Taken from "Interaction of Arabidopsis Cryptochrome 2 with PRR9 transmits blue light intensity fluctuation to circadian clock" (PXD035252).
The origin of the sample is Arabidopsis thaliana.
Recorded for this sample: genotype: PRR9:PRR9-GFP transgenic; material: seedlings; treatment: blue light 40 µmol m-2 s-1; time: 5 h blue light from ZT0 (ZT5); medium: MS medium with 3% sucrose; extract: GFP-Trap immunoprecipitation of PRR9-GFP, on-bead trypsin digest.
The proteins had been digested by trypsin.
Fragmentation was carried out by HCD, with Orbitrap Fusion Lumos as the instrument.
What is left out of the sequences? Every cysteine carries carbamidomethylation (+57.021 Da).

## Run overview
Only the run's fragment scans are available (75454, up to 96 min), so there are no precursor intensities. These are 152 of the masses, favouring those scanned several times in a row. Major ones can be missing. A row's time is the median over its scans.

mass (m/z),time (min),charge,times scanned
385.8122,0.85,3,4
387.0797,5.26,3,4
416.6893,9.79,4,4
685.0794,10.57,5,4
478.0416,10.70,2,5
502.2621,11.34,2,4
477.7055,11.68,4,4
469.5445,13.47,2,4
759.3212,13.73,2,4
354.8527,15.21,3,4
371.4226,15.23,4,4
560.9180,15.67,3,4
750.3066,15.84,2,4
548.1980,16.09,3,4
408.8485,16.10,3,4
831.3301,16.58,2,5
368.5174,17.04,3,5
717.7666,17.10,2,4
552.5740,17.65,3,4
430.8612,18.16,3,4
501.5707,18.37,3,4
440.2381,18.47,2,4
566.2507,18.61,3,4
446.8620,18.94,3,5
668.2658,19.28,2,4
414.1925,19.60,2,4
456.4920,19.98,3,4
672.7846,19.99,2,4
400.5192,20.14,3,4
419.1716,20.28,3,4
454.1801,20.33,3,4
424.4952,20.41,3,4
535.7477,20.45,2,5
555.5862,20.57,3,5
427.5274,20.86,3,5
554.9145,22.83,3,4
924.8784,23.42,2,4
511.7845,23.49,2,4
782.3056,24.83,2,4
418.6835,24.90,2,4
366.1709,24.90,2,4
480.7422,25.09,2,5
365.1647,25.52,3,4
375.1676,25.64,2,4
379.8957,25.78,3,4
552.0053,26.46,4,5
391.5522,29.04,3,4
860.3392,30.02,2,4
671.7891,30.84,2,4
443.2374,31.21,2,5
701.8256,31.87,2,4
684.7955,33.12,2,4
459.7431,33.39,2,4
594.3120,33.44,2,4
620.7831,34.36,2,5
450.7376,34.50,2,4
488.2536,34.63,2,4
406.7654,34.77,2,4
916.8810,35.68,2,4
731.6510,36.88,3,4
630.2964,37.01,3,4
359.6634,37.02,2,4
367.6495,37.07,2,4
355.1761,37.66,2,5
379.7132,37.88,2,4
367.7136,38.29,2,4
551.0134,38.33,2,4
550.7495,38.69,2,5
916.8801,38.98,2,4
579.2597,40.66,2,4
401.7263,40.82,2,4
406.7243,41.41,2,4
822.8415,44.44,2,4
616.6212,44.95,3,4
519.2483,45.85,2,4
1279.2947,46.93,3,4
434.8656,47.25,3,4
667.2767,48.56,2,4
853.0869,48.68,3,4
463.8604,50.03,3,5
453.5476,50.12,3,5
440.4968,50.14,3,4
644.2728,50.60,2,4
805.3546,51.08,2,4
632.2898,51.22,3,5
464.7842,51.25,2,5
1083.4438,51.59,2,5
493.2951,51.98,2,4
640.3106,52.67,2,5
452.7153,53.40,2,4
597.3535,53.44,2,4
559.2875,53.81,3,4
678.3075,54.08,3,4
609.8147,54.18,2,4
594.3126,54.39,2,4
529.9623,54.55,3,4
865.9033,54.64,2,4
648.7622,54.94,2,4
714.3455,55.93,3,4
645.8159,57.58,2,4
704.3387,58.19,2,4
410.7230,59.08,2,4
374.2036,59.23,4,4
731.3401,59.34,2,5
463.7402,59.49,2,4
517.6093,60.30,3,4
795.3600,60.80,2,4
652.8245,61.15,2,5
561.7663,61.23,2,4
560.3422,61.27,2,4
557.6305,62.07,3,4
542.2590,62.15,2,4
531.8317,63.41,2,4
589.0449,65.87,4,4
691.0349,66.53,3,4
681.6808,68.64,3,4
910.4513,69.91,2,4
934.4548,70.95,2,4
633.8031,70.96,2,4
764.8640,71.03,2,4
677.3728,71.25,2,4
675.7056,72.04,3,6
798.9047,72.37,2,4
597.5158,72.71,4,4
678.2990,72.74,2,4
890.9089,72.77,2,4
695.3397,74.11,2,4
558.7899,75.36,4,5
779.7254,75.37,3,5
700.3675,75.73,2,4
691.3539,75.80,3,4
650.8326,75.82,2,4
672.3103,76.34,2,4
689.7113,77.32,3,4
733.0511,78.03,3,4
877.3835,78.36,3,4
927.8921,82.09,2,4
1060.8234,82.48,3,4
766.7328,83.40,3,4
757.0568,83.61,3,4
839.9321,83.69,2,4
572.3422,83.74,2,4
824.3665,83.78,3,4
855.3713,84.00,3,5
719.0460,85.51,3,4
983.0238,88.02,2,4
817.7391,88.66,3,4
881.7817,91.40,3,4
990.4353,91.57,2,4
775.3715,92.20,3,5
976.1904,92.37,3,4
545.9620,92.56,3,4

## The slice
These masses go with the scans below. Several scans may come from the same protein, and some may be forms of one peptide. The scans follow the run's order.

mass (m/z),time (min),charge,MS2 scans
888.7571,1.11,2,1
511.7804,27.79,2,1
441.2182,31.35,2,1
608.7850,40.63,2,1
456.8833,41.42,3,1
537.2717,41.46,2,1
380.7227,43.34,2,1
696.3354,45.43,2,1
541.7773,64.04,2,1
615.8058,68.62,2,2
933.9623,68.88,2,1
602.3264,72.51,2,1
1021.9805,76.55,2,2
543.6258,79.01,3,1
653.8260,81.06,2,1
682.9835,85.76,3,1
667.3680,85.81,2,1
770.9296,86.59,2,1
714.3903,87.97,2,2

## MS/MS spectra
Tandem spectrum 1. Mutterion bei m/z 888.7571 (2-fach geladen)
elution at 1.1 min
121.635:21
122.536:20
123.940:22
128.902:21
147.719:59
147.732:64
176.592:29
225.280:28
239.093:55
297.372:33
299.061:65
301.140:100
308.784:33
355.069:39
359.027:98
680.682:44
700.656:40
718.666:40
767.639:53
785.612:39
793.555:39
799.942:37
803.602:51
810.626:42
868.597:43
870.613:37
Peptide call: unidentified

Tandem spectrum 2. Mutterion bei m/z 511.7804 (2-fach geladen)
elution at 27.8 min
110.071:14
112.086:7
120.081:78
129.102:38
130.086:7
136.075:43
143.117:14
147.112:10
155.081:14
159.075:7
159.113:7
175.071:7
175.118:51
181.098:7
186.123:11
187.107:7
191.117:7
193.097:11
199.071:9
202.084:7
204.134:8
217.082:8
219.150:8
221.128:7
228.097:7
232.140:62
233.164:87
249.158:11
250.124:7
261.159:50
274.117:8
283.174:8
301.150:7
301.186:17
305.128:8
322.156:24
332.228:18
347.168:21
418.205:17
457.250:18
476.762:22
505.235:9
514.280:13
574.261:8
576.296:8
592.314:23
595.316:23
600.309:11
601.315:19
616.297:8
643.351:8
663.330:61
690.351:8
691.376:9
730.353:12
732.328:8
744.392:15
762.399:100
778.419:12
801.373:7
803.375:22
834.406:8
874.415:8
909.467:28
Peptide call: LFVSEDGKK - good
Protein: La-related protein 6B (LARP6B, O80567)
Peak labels: 120.08 imm. F, 129.10 y1-H2O+, 130.09 y1-NH3+, 147.11 y1+, 233.16 a2+, 261.16 b2+, 301.15 internal DGK, 332.23 y3+, 576.30 b5+, 663.33 y6+, 744.39 y7-H2O+, 762.40 y7+, 909.47 y8+

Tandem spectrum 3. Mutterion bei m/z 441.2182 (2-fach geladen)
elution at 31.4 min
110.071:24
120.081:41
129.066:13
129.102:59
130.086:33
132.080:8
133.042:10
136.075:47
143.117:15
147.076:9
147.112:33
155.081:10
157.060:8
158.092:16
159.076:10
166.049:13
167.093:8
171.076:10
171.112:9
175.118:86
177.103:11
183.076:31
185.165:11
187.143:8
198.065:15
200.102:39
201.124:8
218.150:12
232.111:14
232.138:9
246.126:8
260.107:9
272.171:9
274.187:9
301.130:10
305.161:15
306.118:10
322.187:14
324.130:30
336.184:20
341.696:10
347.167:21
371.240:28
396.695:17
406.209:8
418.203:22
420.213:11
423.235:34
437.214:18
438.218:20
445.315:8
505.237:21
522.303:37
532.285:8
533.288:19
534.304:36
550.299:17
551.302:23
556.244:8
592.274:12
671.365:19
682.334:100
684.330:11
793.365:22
Peptide call: AQCVTFR - firm
Protein: Peroxidase 67 (PER67, Q9LVL2)
Peak labels: 120.08 imm. F, 133.04 imm. C(cam), 158.09 y1-NH3+, 175.12 y1+, 183.08 b2-NH3+, 200.10 b2+, 305.16 y2-NH3+, 322.19 y2+, 396.70 y6-H2O++, 406.21 y3-NH3+, 423.24 y3+, 522.30 y4+, 682.33 y5+, 793.37 y6-NH3+

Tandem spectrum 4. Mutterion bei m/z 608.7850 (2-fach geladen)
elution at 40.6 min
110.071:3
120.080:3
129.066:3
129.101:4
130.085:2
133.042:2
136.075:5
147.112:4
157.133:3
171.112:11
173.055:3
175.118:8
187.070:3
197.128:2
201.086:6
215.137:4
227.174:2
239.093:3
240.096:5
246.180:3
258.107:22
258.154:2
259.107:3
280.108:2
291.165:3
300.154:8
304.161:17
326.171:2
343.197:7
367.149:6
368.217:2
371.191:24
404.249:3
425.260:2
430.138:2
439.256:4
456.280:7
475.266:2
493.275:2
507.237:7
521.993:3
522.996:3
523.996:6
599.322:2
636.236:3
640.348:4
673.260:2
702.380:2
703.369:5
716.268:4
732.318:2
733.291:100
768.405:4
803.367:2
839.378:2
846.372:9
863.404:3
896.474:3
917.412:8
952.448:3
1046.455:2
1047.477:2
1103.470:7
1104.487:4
Peptide call: IGEAIPGCDER - firm
Protein: Uncharacterized protein F8M21_160 (F8M21_160, Q9LXF5)
Peak labels: 133.04 imm. C(cam), 171.11 b2+, 175.12 y1+, 187.07 internal GE, 201.09 internal EA, 240.10 internal GEA-H2O, 258.11 internal GEA, 300.15 b3+, 304.16 y2+, 343.20 a4+, 367.15 y6++, 371.19 b4+, 430.14 internal PGCD, 636.24 y5+, 716.27 y6-NH3+, 733.29 y6+, 846.37 y7+, 917.41 y8+, 1046.46 y9+, 1103.47 y10+
Apparently also in the isolation window: EILHVQGGQCGNQIGSK [z=3] - 147.11 y1+, 291.17 y3+, 404.25 y4+, 493.28 b4+, 703.37 y7+, 863.40 y8+

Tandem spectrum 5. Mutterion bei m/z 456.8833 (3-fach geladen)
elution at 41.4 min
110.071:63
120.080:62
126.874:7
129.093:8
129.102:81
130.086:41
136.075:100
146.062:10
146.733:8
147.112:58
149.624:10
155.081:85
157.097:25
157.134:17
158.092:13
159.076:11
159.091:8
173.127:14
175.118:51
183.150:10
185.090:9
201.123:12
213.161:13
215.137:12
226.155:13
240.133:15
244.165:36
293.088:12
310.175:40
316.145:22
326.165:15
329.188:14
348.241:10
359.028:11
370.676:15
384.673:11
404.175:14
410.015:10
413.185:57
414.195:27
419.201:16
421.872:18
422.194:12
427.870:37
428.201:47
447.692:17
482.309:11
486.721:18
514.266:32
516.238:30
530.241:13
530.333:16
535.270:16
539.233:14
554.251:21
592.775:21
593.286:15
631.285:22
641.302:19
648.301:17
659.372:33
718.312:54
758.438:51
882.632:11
Peptide call: SPDRFDHGFYK - firm
Protein: Peroxidase 67 (PER67, Q9LVL2)
Peak labels: 110.07 imm. H, 120.08 imm. F, 129.10 y1-H2O+, 130.09 y1-NH3+, 136.08 imm. Y, 147.11 y1+, 157.10 a2+, 185.09 b2+, 310.18 y2+, 326.17 y5++, 419.20 internal DRF, 427.87 y10+++, 428.20 y10+++ isotope, 447.69 b8-H2O++, 514.27 y4+, 530.24 b9++, 592.78 y9++, 631.29 internal PDRFD, 641.30 y10++, 718.31 b6+

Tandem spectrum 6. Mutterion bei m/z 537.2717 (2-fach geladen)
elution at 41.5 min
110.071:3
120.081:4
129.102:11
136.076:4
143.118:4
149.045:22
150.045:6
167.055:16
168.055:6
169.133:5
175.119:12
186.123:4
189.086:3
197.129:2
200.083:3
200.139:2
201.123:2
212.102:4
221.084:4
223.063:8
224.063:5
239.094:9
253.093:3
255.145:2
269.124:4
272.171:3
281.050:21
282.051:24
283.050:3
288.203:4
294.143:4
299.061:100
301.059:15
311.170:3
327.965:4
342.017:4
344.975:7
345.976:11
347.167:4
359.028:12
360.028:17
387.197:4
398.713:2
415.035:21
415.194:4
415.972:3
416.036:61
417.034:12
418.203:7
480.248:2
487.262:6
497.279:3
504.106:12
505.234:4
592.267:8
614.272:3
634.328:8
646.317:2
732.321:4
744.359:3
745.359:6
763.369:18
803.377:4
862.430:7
Peptide call: NPVEFSQPR - good
Protein: Protein ESSENTIAL FOR POTEXVIRUS ACCUMULATION 1 (EXA1, Q9FMM3)
Peak labels: 120.08 imm. F, 175.12 y1+, 212.10 b2+, 255.15 y2-NH3+, 272.17 y2+, 294.14 b3-NH3+, 311.17 b3+, 480.25 y8++, 487.26 y4+, 634.33 y5+, 745.36 y6-H2O+, 763.37 y6+, 862.43 y7+

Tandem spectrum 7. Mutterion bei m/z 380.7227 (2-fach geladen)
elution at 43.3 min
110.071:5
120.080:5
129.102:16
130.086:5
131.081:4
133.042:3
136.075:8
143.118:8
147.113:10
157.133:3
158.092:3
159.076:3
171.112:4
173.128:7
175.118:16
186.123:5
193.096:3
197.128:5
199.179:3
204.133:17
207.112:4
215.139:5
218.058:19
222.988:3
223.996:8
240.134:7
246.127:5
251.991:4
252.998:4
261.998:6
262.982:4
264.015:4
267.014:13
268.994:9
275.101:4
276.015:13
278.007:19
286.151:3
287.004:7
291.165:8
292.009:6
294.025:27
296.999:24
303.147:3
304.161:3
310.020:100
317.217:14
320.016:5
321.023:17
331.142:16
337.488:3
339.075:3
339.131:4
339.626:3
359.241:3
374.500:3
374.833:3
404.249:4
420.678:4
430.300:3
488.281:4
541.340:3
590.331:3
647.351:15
Peptide call: IGCILGK - firm
Protein: Uncharacterized protein F8M21_160 (F8M21_160, Q9LXF5)
Peak labels: 129.10 y1-H2O+, 130.09 y1-NH3+, 133.04 imm. C(cam), 143.12 a2+, 147.11 y1+, 171.11 b2+, 186.12 y2-H2O+, 204.13 y2+, 303.15 a3+, 317.22 y3+, 331.14 b3+, 430.30 y4+, 590.33 y5+, 647.35 y6+

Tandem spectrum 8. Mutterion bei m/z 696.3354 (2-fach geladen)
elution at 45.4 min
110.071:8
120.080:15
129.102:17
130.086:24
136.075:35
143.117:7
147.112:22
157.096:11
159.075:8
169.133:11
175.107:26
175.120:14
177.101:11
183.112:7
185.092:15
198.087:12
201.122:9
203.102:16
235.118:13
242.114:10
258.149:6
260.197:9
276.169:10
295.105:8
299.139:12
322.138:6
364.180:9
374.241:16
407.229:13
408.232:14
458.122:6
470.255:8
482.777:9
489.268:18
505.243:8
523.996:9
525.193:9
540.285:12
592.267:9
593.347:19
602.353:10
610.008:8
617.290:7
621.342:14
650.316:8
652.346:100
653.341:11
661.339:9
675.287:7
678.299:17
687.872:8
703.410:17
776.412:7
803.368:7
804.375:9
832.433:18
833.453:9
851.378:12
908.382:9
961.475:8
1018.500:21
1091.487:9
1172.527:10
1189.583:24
Peptide call: TTGNGEETLDNLK - firm
Protein: Protein ESSENTIAL FOR POTEXVIRUS ACCUMULATION 1 (EXA1, Q9FMM3)
Peak labels: 129.10 y1-H2O+, 130.09 y1-NH3+, 147.11 y1+, 175.11 a2+, 185.09 b2-H2O+, 203.10 b2+, 242.11 b3-H2O+, 260.20 y2+, 374.24 y3+, 489.27 y4+, 602.35 y5+, 703.41 y6+, 832.43 y7+, 961.48 y8+, 1018.50 y9+, 1172.53 y11-NH3+, 1189.58 y11+

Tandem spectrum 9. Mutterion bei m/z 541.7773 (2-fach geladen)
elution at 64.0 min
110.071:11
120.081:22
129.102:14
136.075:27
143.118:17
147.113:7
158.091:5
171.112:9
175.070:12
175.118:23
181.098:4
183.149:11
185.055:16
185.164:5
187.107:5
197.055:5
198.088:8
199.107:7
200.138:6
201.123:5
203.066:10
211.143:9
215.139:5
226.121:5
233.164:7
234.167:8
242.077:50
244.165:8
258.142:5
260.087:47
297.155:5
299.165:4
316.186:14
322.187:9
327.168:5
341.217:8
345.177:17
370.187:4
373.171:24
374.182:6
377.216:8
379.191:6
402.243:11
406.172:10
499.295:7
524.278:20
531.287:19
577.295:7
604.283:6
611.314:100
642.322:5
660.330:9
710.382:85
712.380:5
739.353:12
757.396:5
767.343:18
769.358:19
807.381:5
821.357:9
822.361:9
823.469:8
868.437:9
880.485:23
Peptide call: DSGLVSFTTR - firm
Protein: Uncharacterized protein F8M21_160 (F8M21_160, Q9LXF5)
Peak labels: 120.08 imm. F, 143.12 internal GL-CO, 158.09 y1-NH3+, 171.11 internal GL, 175.07 a2+, 175.12 y1+, 185.06 b2-H2O+, 187.11 internal VS, 203.07 b2+, 242.08 b3-H2O+, 258.14 internal SGL, 260.09 b3+, 297.16 y5-H2O++, 345.18 a4+, 373.17 b4+, 377.22 y3+, 524.28 y4+, 611.31 y5+, 710.38 y6+, 807.38 b8+, 823.47 y7+, 880.49 y8+

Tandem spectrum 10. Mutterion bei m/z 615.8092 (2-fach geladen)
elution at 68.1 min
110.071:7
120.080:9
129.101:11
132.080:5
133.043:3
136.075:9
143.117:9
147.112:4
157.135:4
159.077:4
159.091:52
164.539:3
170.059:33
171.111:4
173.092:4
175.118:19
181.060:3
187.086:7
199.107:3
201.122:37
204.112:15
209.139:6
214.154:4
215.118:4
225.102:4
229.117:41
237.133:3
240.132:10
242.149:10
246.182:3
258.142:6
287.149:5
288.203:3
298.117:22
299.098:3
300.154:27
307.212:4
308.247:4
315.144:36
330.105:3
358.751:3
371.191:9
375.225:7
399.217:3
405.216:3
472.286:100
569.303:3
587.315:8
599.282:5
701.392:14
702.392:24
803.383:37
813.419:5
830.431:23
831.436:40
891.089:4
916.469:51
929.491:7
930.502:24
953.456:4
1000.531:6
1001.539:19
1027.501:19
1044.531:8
Peptide call: WQISEDPSLR - firm
Protein: Protein ESSENTIAL FOR POTEXVIRUS ACCUMULATION 1 (EXA1, Q9FMM3)
Peak labels: 159.09 imm. W, 175.12 y1+, 201.12 internal IS, 214.15 internal QI-CO, 242.15 internal QI, 287.15 a2+, 288.20 y2+, 298.12 b2-NH3+, 315.14 b2+, 472.29 y4+, 569.30 y5-H2O+, 587.32 y5+, 803.38 y7+, 916.47 y8+, 1027.50 y9-NH3+, 1044.53 y9+

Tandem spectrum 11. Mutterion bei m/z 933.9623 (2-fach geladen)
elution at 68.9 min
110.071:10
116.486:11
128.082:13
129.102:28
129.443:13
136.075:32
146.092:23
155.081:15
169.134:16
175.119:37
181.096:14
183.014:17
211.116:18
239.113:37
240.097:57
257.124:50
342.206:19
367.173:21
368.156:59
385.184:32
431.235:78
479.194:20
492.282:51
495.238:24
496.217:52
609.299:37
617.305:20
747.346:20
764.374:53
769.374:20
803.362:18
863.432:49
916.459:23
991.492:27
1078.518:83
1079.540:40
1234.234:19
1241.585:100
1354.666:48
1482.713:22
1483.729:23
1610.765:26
Peptide call: QQQQLYSQVFADQQR - firm
Protein: Protein ESSENTIAL FOR POTEXVIRUS ACCUMULATION 1 (EXA1, Q9FMM3)
Peak labels: 136.08 imm. Y, 175.12 y1+, 239.11 b2-H2O+, 240.10 b2-NH3+, 257.12 b2+, 367.17 b3-H2O+, 368.16 b3-NH3+, 385.18 b3+, 431.24 y3+, 495.24 b4-H2O+, 496.22 b4-NH3+, 609.30 b5-NH3+, 617.31 y5+, 747.35 y6-NH3+, 764.37 y6+, 863.43 y7+, 991.49 y8+, 1078.52 y9+, 1241.59 y10+, 1354.67 y11+, 1482.71 y12+, 1483.73 y12+ isotope, 1610.77 y13+

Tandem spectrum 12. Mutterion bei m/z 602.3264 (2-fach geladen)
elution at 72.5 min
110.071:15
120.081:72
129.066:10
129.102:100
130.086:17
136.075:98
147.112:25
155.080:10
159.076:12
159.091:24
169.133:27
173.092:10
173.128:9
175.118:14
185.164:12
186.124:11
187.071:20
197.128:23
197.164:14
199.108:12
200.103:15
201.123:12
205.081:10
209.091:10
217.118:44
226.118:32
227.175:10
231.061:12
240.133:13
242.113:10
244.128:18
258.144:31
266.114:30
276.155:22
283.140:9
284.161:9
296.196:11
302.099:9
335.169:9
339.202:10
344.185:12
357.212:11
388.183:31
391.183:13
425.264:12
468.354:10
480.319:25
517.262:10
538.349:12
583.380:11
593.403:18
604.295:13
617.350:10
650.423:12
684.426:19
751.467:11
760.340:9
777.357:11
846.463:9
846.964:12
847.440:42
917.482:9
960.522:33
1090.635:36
Peptide call: DKLTELLDEK - firm
Protein: LUC7 related protein (UNE6, A0A1I9LRM4)
Peak labels: 129.10 y1-H2O+, 130.09 y1-NH3+, 147.11 y1+, 226.12 b2-H2O+, 244.13 b2+, 258.14 y2-H2O+, 276.16 y2+, 339.20 b3-H2O+, 357.21 b3+, 391.18 y3+, 617.35 y5+, 847.44 y7+, 960.52 y8+

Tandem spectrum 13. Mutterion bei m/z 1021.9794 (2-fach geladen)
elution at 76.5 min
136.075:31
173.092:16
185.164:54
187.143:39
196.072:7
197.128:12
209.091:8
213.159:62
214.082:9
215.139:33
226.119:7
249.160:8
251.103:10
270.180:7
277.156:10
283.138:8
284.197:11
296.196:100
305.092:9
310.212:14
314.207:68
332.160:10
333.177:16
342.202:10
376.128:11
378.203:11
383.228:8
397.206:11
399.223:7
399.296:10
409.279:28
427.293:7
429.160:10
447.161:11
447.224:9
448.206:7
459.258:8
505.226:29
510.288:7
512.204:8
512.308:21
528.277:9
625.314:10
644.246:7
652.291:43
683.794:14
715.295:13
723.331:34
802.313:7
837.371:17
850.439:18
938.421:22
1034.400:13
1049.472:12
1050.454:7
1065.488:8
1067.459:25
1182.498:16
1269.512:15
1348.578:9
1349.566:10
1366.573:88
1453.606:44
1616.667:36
Peptide call: VITIYSPSDETNAFGDGEK - firm
Protein: Uncharacterized protein F8M21_160 (F8M21_160, Q9LXF5)
Peak labels: 136.08 imm. Y, 185.16 a2+, 187.14 internal IT-CO, 197.13 internal IT-H2O, 213.16 b2+, 215.14 internal IT, 249.16 internal IY-CO, 251.10 internal YS, 277.16 internal IY, 296.20 b3-H2O+, 314.21 b3+, 333.18 y3+, 378.20 internal TIY, 399.30 a4+, 409.28 b4-H2O+, 427.29 b4+, 429.16 internal PSDE, 448.21 y4+, 505.23 y5+, 652.29 y6+, 683.79 y13++, 723.33 y7+, 837.37 y8+, 938.42 y9+, 1067.46 y10+, 1182.50 y11+, 1269.51 y12+, 1348.58 y13-H2O+, 1366.57 y13+, 1453.61 y14+, 1616.67 y15+

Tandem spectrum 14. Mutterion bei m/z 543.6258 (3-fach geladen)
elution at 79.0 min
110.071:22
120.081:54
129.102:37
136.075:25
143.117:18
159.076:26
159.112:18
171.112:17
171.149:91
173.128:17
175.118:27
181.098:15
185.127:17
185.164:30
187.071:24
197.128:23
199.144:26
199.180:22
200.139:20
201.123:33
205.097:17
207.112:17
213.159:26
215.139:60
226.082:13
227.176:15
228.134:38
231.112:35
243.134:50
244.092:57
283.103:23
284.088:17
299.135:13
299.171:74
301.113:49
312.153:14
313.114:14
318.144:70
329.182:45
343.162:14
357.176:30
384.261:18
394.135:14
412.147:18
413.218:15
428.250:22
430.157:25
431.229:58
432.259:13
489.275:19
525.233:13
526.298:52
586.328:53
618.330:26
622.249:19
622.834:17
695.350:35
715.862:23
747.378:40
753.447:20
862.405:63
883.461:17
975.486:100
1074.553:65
Peptide call: VVGEGLVIDEWKER - firm
Protein: Vesicle-associated protein 4-1 (PVA41, Q1ECE0)
Peak labels: 171.15 a2+, 175.12 y1+, 199.14 b2+, 226.08 internal GEG-H2O, 244.09 internal GEG, 343.16 internal VGEG, 357.18 internal GEGL, 432.26 y3+, 618.33 y4+, 622.83 y10++, 715.86 y12++, 747.38 y5+, 862.41 y6+, 975.49 y7+, 1074.55 y8+

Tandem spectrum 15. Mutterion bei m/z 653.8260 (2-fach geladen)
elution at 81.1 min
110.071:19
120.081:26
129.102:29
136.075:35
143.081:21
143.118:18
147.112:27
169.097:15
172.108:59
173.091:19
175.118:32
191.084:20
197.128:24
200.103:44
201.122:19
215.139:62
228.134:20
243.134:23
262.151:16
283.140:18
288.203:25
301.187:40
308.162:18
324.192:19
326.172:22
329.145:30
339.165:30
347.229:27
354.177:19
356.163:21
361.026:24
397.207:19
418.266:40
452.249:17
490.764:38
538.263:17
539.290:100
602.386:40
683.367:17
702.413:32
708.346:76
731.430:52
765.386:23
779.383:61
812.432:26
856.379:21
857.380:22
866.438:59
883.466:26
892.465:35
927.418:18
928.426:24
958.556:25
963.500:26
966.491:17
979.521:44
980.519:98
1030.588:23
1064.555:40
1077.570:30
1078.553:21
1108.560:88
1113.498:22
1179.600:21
Peptide call: NDPPATEFFIR - firm
Protein: Uncharacterized protein F8M21_160 (F8M21_160, Q9LXF5)
Peak labels: 120.08 imm. F, 175.12 y1+, 288.20 y2+, 490.76 y8++, 539.29 y9++, 812.43 y6+, 866.44 y7-NH3+, 883.47 y7+, 963.50 y8-NH3+, 980.52 y8+, 1077.57 y9+

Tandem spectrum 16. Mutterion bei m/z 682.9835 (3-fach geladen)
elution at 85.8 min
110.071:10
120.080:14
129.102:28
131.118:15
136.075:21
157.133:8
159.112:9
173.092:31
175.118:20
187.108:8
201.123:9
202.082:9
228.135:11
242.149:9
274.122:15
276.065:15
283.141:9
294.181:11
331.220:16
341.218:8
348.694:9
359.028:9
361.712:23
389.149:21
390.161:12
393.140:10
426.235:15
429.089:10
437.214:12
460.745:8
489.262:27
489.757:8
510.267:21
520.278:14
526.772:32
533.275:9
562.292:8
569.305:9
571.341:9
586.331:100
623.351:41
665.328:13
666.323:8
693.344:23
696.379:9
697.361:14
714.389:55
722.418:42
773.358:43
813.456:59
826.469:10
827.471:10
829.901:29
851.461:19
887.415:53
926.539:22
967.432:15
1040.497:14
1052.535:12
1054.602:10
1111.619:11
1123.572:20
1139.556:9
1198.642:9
Peptide call: LCDICGAFLSVYDSDRR - firm
Protein: LUC7 related protein (UNE6, A0A1I9LRM4)
Peak labels: 120.08 imm. F, 136.08 imm. Y, 175.12 y1+, 274.12 b2+, 331.22 y2+, 389.15 b3+, 533.28 y4+, 693.34 y12++, 773.36 y13++, 829.90 y14++, 887.42 y15++, 967.43 y16++

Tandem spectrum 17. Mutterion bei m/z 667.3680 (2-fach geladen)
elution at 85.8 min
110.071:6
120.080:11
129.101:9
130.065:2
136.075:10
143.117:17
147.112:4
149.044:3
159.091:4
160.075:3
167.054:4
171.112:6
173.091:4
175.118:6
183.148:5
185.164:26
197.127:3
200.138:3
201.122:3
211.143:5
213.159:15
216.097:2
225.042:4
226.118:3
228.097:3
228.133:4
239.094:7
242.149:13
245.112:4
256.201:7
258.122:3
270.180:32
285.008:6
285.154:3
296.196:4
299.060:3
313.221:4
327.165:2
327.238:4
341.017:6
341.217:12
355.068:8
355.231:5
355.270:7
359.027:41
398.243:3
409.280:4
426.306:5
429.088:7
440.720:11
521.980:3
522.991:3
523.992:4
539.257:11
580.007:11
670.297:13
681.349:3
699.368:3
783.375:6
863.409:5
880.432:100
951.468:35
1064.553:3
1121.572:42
Peptide call: LVGLAPLMGSYGR - firm
Protein: Uncharacterized protein F8M21_160 (F8M21_160, Q9LXF5)
Peak labels: 136.08 imm. Y, 143.12 internal GL-CO, 171.11 internal GL, 175.12 y1+, 183.15 internal PL-CO, 185.16 a2+, 211.14 internal PL, 213.16 b2+, 242.15 internal GLA, 270.18 b3+, 341.22 internal VGLA, 440.72 y8++, 539.26 y5+, 670.30 y6+, 783.38 y7+, 863.41 y8-NH3+, 880.43 y8+, 951.47 y9+, 1064.55 y10+, 1121.57 y11+

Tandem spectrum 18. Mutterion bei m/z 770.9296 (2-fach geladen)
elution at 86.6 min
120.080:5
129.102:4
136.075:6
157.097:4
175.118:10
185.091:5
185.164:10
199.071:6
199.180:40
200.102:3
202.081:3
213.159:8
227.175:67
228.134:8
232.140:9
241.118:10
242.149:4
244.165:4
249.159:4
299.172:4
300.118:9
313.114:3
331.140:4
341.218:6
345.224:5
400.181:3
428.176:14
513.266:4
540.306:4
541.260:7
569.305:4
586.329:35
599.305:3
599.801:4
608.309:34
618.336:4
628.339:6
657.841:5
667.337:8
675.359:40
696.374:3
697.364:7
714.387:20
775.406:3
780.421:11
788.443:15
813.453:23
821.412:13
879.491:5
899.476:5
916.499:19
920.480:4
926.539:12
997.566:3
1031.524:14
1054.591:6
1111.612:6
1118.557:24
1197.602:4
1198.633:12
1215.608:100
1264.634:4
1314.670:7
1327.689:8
Peptide call: LLVPSDQIGCILGR - firm
Protein: Uncharacterized protein F8M21_160 (F8M21_160, Q9LXF5)
Peak labels: 157.10 internal PS-CO, 175.12 y1+, 185.09 internal PS, 185.16 internal LV-CO, 199.18 a2+, 213.16 internal LV, 227.18 b2+, 232.14 y2+, 242.15 internal QI, 299.17 internal QIG, 300.12 internal PSD, 331.14 internal IGC, 345.22 y3+, 428.18 internal PSDQ, 541.26 internal PSDQI, 599.31 y11-H2O++, 599.80 y11-NH3++, 608.31 y11++, 618.34 y5+, 657.84 y12++, 675.36 y6+, 714.39 y13++, 788.44 y7+, 899.48 y8-NH3+, 916.50 y8+, 1031.52 y9+, 1118.56 y10+, 1197.60 y11-H2O+, 1215.61 y11+, 1314.67 y12+

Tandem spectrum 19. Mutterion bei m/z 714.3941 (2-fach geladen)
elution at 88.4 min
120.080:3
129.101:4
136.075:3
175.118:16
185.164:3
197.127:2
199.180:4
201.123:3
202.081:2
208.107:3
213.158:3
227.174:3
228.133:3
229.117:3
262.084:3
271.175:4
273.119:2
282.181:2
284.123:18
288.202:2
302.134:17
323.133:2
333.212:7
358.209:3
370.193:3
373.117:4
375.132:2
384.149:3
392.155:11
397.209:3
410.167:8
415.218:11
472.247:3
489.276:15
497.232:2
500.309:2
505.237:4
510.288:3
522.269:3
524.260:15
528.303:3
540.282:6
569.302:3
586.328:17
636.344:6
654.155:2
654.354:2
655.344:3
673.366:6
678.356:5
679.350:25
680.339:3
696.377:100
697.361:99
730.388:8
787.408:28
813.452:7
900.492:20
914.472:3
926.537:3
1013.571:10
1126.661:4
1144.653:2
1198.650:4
Peptide call: DSVLLLGGPGWSVK - good
Protein: Peroxidase 67 (PER67, Q9LVL2)
Peak labels: 129.10 y1-H2O+, 228.13 internal LGG, 284.12 b3-H2O+, 302.13 b3+, 333.21 y3+, 397.21 b4-H2O+, 415.22 b4+, 500.31 a5+, 510.29 b5-H2O+, 528.30 b5+, 673.37 y6+, 730.39 y7+, 787.41 y8+, 900.49 y9+, 1013.57 y10+, 1126.66 y11+

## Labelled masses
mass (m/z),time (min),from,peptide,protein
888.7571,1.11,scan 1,unknown,-
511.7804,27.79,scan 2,LFVSEDGKK,LARP6B
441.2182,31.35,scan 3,AQCVTFR,PER67
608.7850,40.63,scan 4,IGEAIPGCDER,Uncharacterized protein F8M21_160 (Q9LXF5)
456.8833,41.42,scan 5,SPDRFDHGFYK,PER67
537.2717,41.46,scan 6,NPVEFSQPR,EXA1
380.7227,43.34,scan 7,IGCILGK,Uncharacterized protein F8M21_160 (Q9LXF5)
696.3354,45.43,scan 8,TTGNGEETLDNLK,EXA1
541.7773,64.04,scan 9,DSGLVSFTTR,Uncharacterized protein F8M21_160 (Q9LXF5)
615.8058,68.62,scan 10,WQISEDPSLR,EXA1
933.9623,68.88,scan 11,QQQQLYSQVFADQQR,EXA1
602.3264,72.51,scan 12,DKLTELLDEK,UNE6
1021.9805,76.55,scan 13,VITIYSPSDETNAFGDGEK,Uncharacterized protein F8M21_160 (Q9LXF5)
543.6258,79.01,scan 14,VVGEGLVIDEWKER,PVA41
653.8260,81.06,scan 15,NDPPATEFFIR,Uncharacterized protein F8M21_160 (Q9LXF5)
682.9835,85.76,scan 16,LCDICGAFLSVYDSDRR,UNE6
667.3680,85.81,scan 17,LVGLAPLMGSYGR,Uncharacterized protein F8M21_160 (Q9LXF5)
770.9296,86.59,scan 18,LLVPSDQIGCILGR,Uncharacterized protein F8M21_160 (Q9LXF5)
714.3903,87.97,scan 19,DSVLLLGGPGWSVK,PER67

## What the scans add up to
- Scans 3, 5 and 19: 3 peptides of Peroxidase 67 (PER67, Q9LVL2). These scans cover residues 126-139, 194-200 and 239-249 of its 316 residues.
- Scans 4, 7, 9, 13, 15, 17 and 18: 7 peptides of Uncharacterized protein F8M21_160 (F8M21_160, Q9LXF5). These scans cover residues 85-114, 151-164, 250-262, 277-287, 364-373 and 381-387 of its 568 residues.
- Scans 6, 8, 10 and 11: 4 peptides of Protein ESSENTIAL FOR POTEXVIRUS ACCUMULATION 1 (EXA1, Q9FMM3). These scans cover residues 71-83, 375-383, 514-523 and 893-907 of its 1714 residues.
- Scans 12 and 16: 2 peptides of LUC7 related protein (UNE6, A0A1I9LRM4). These scans cover residues 347-363 and 381-390 of its 480 residues.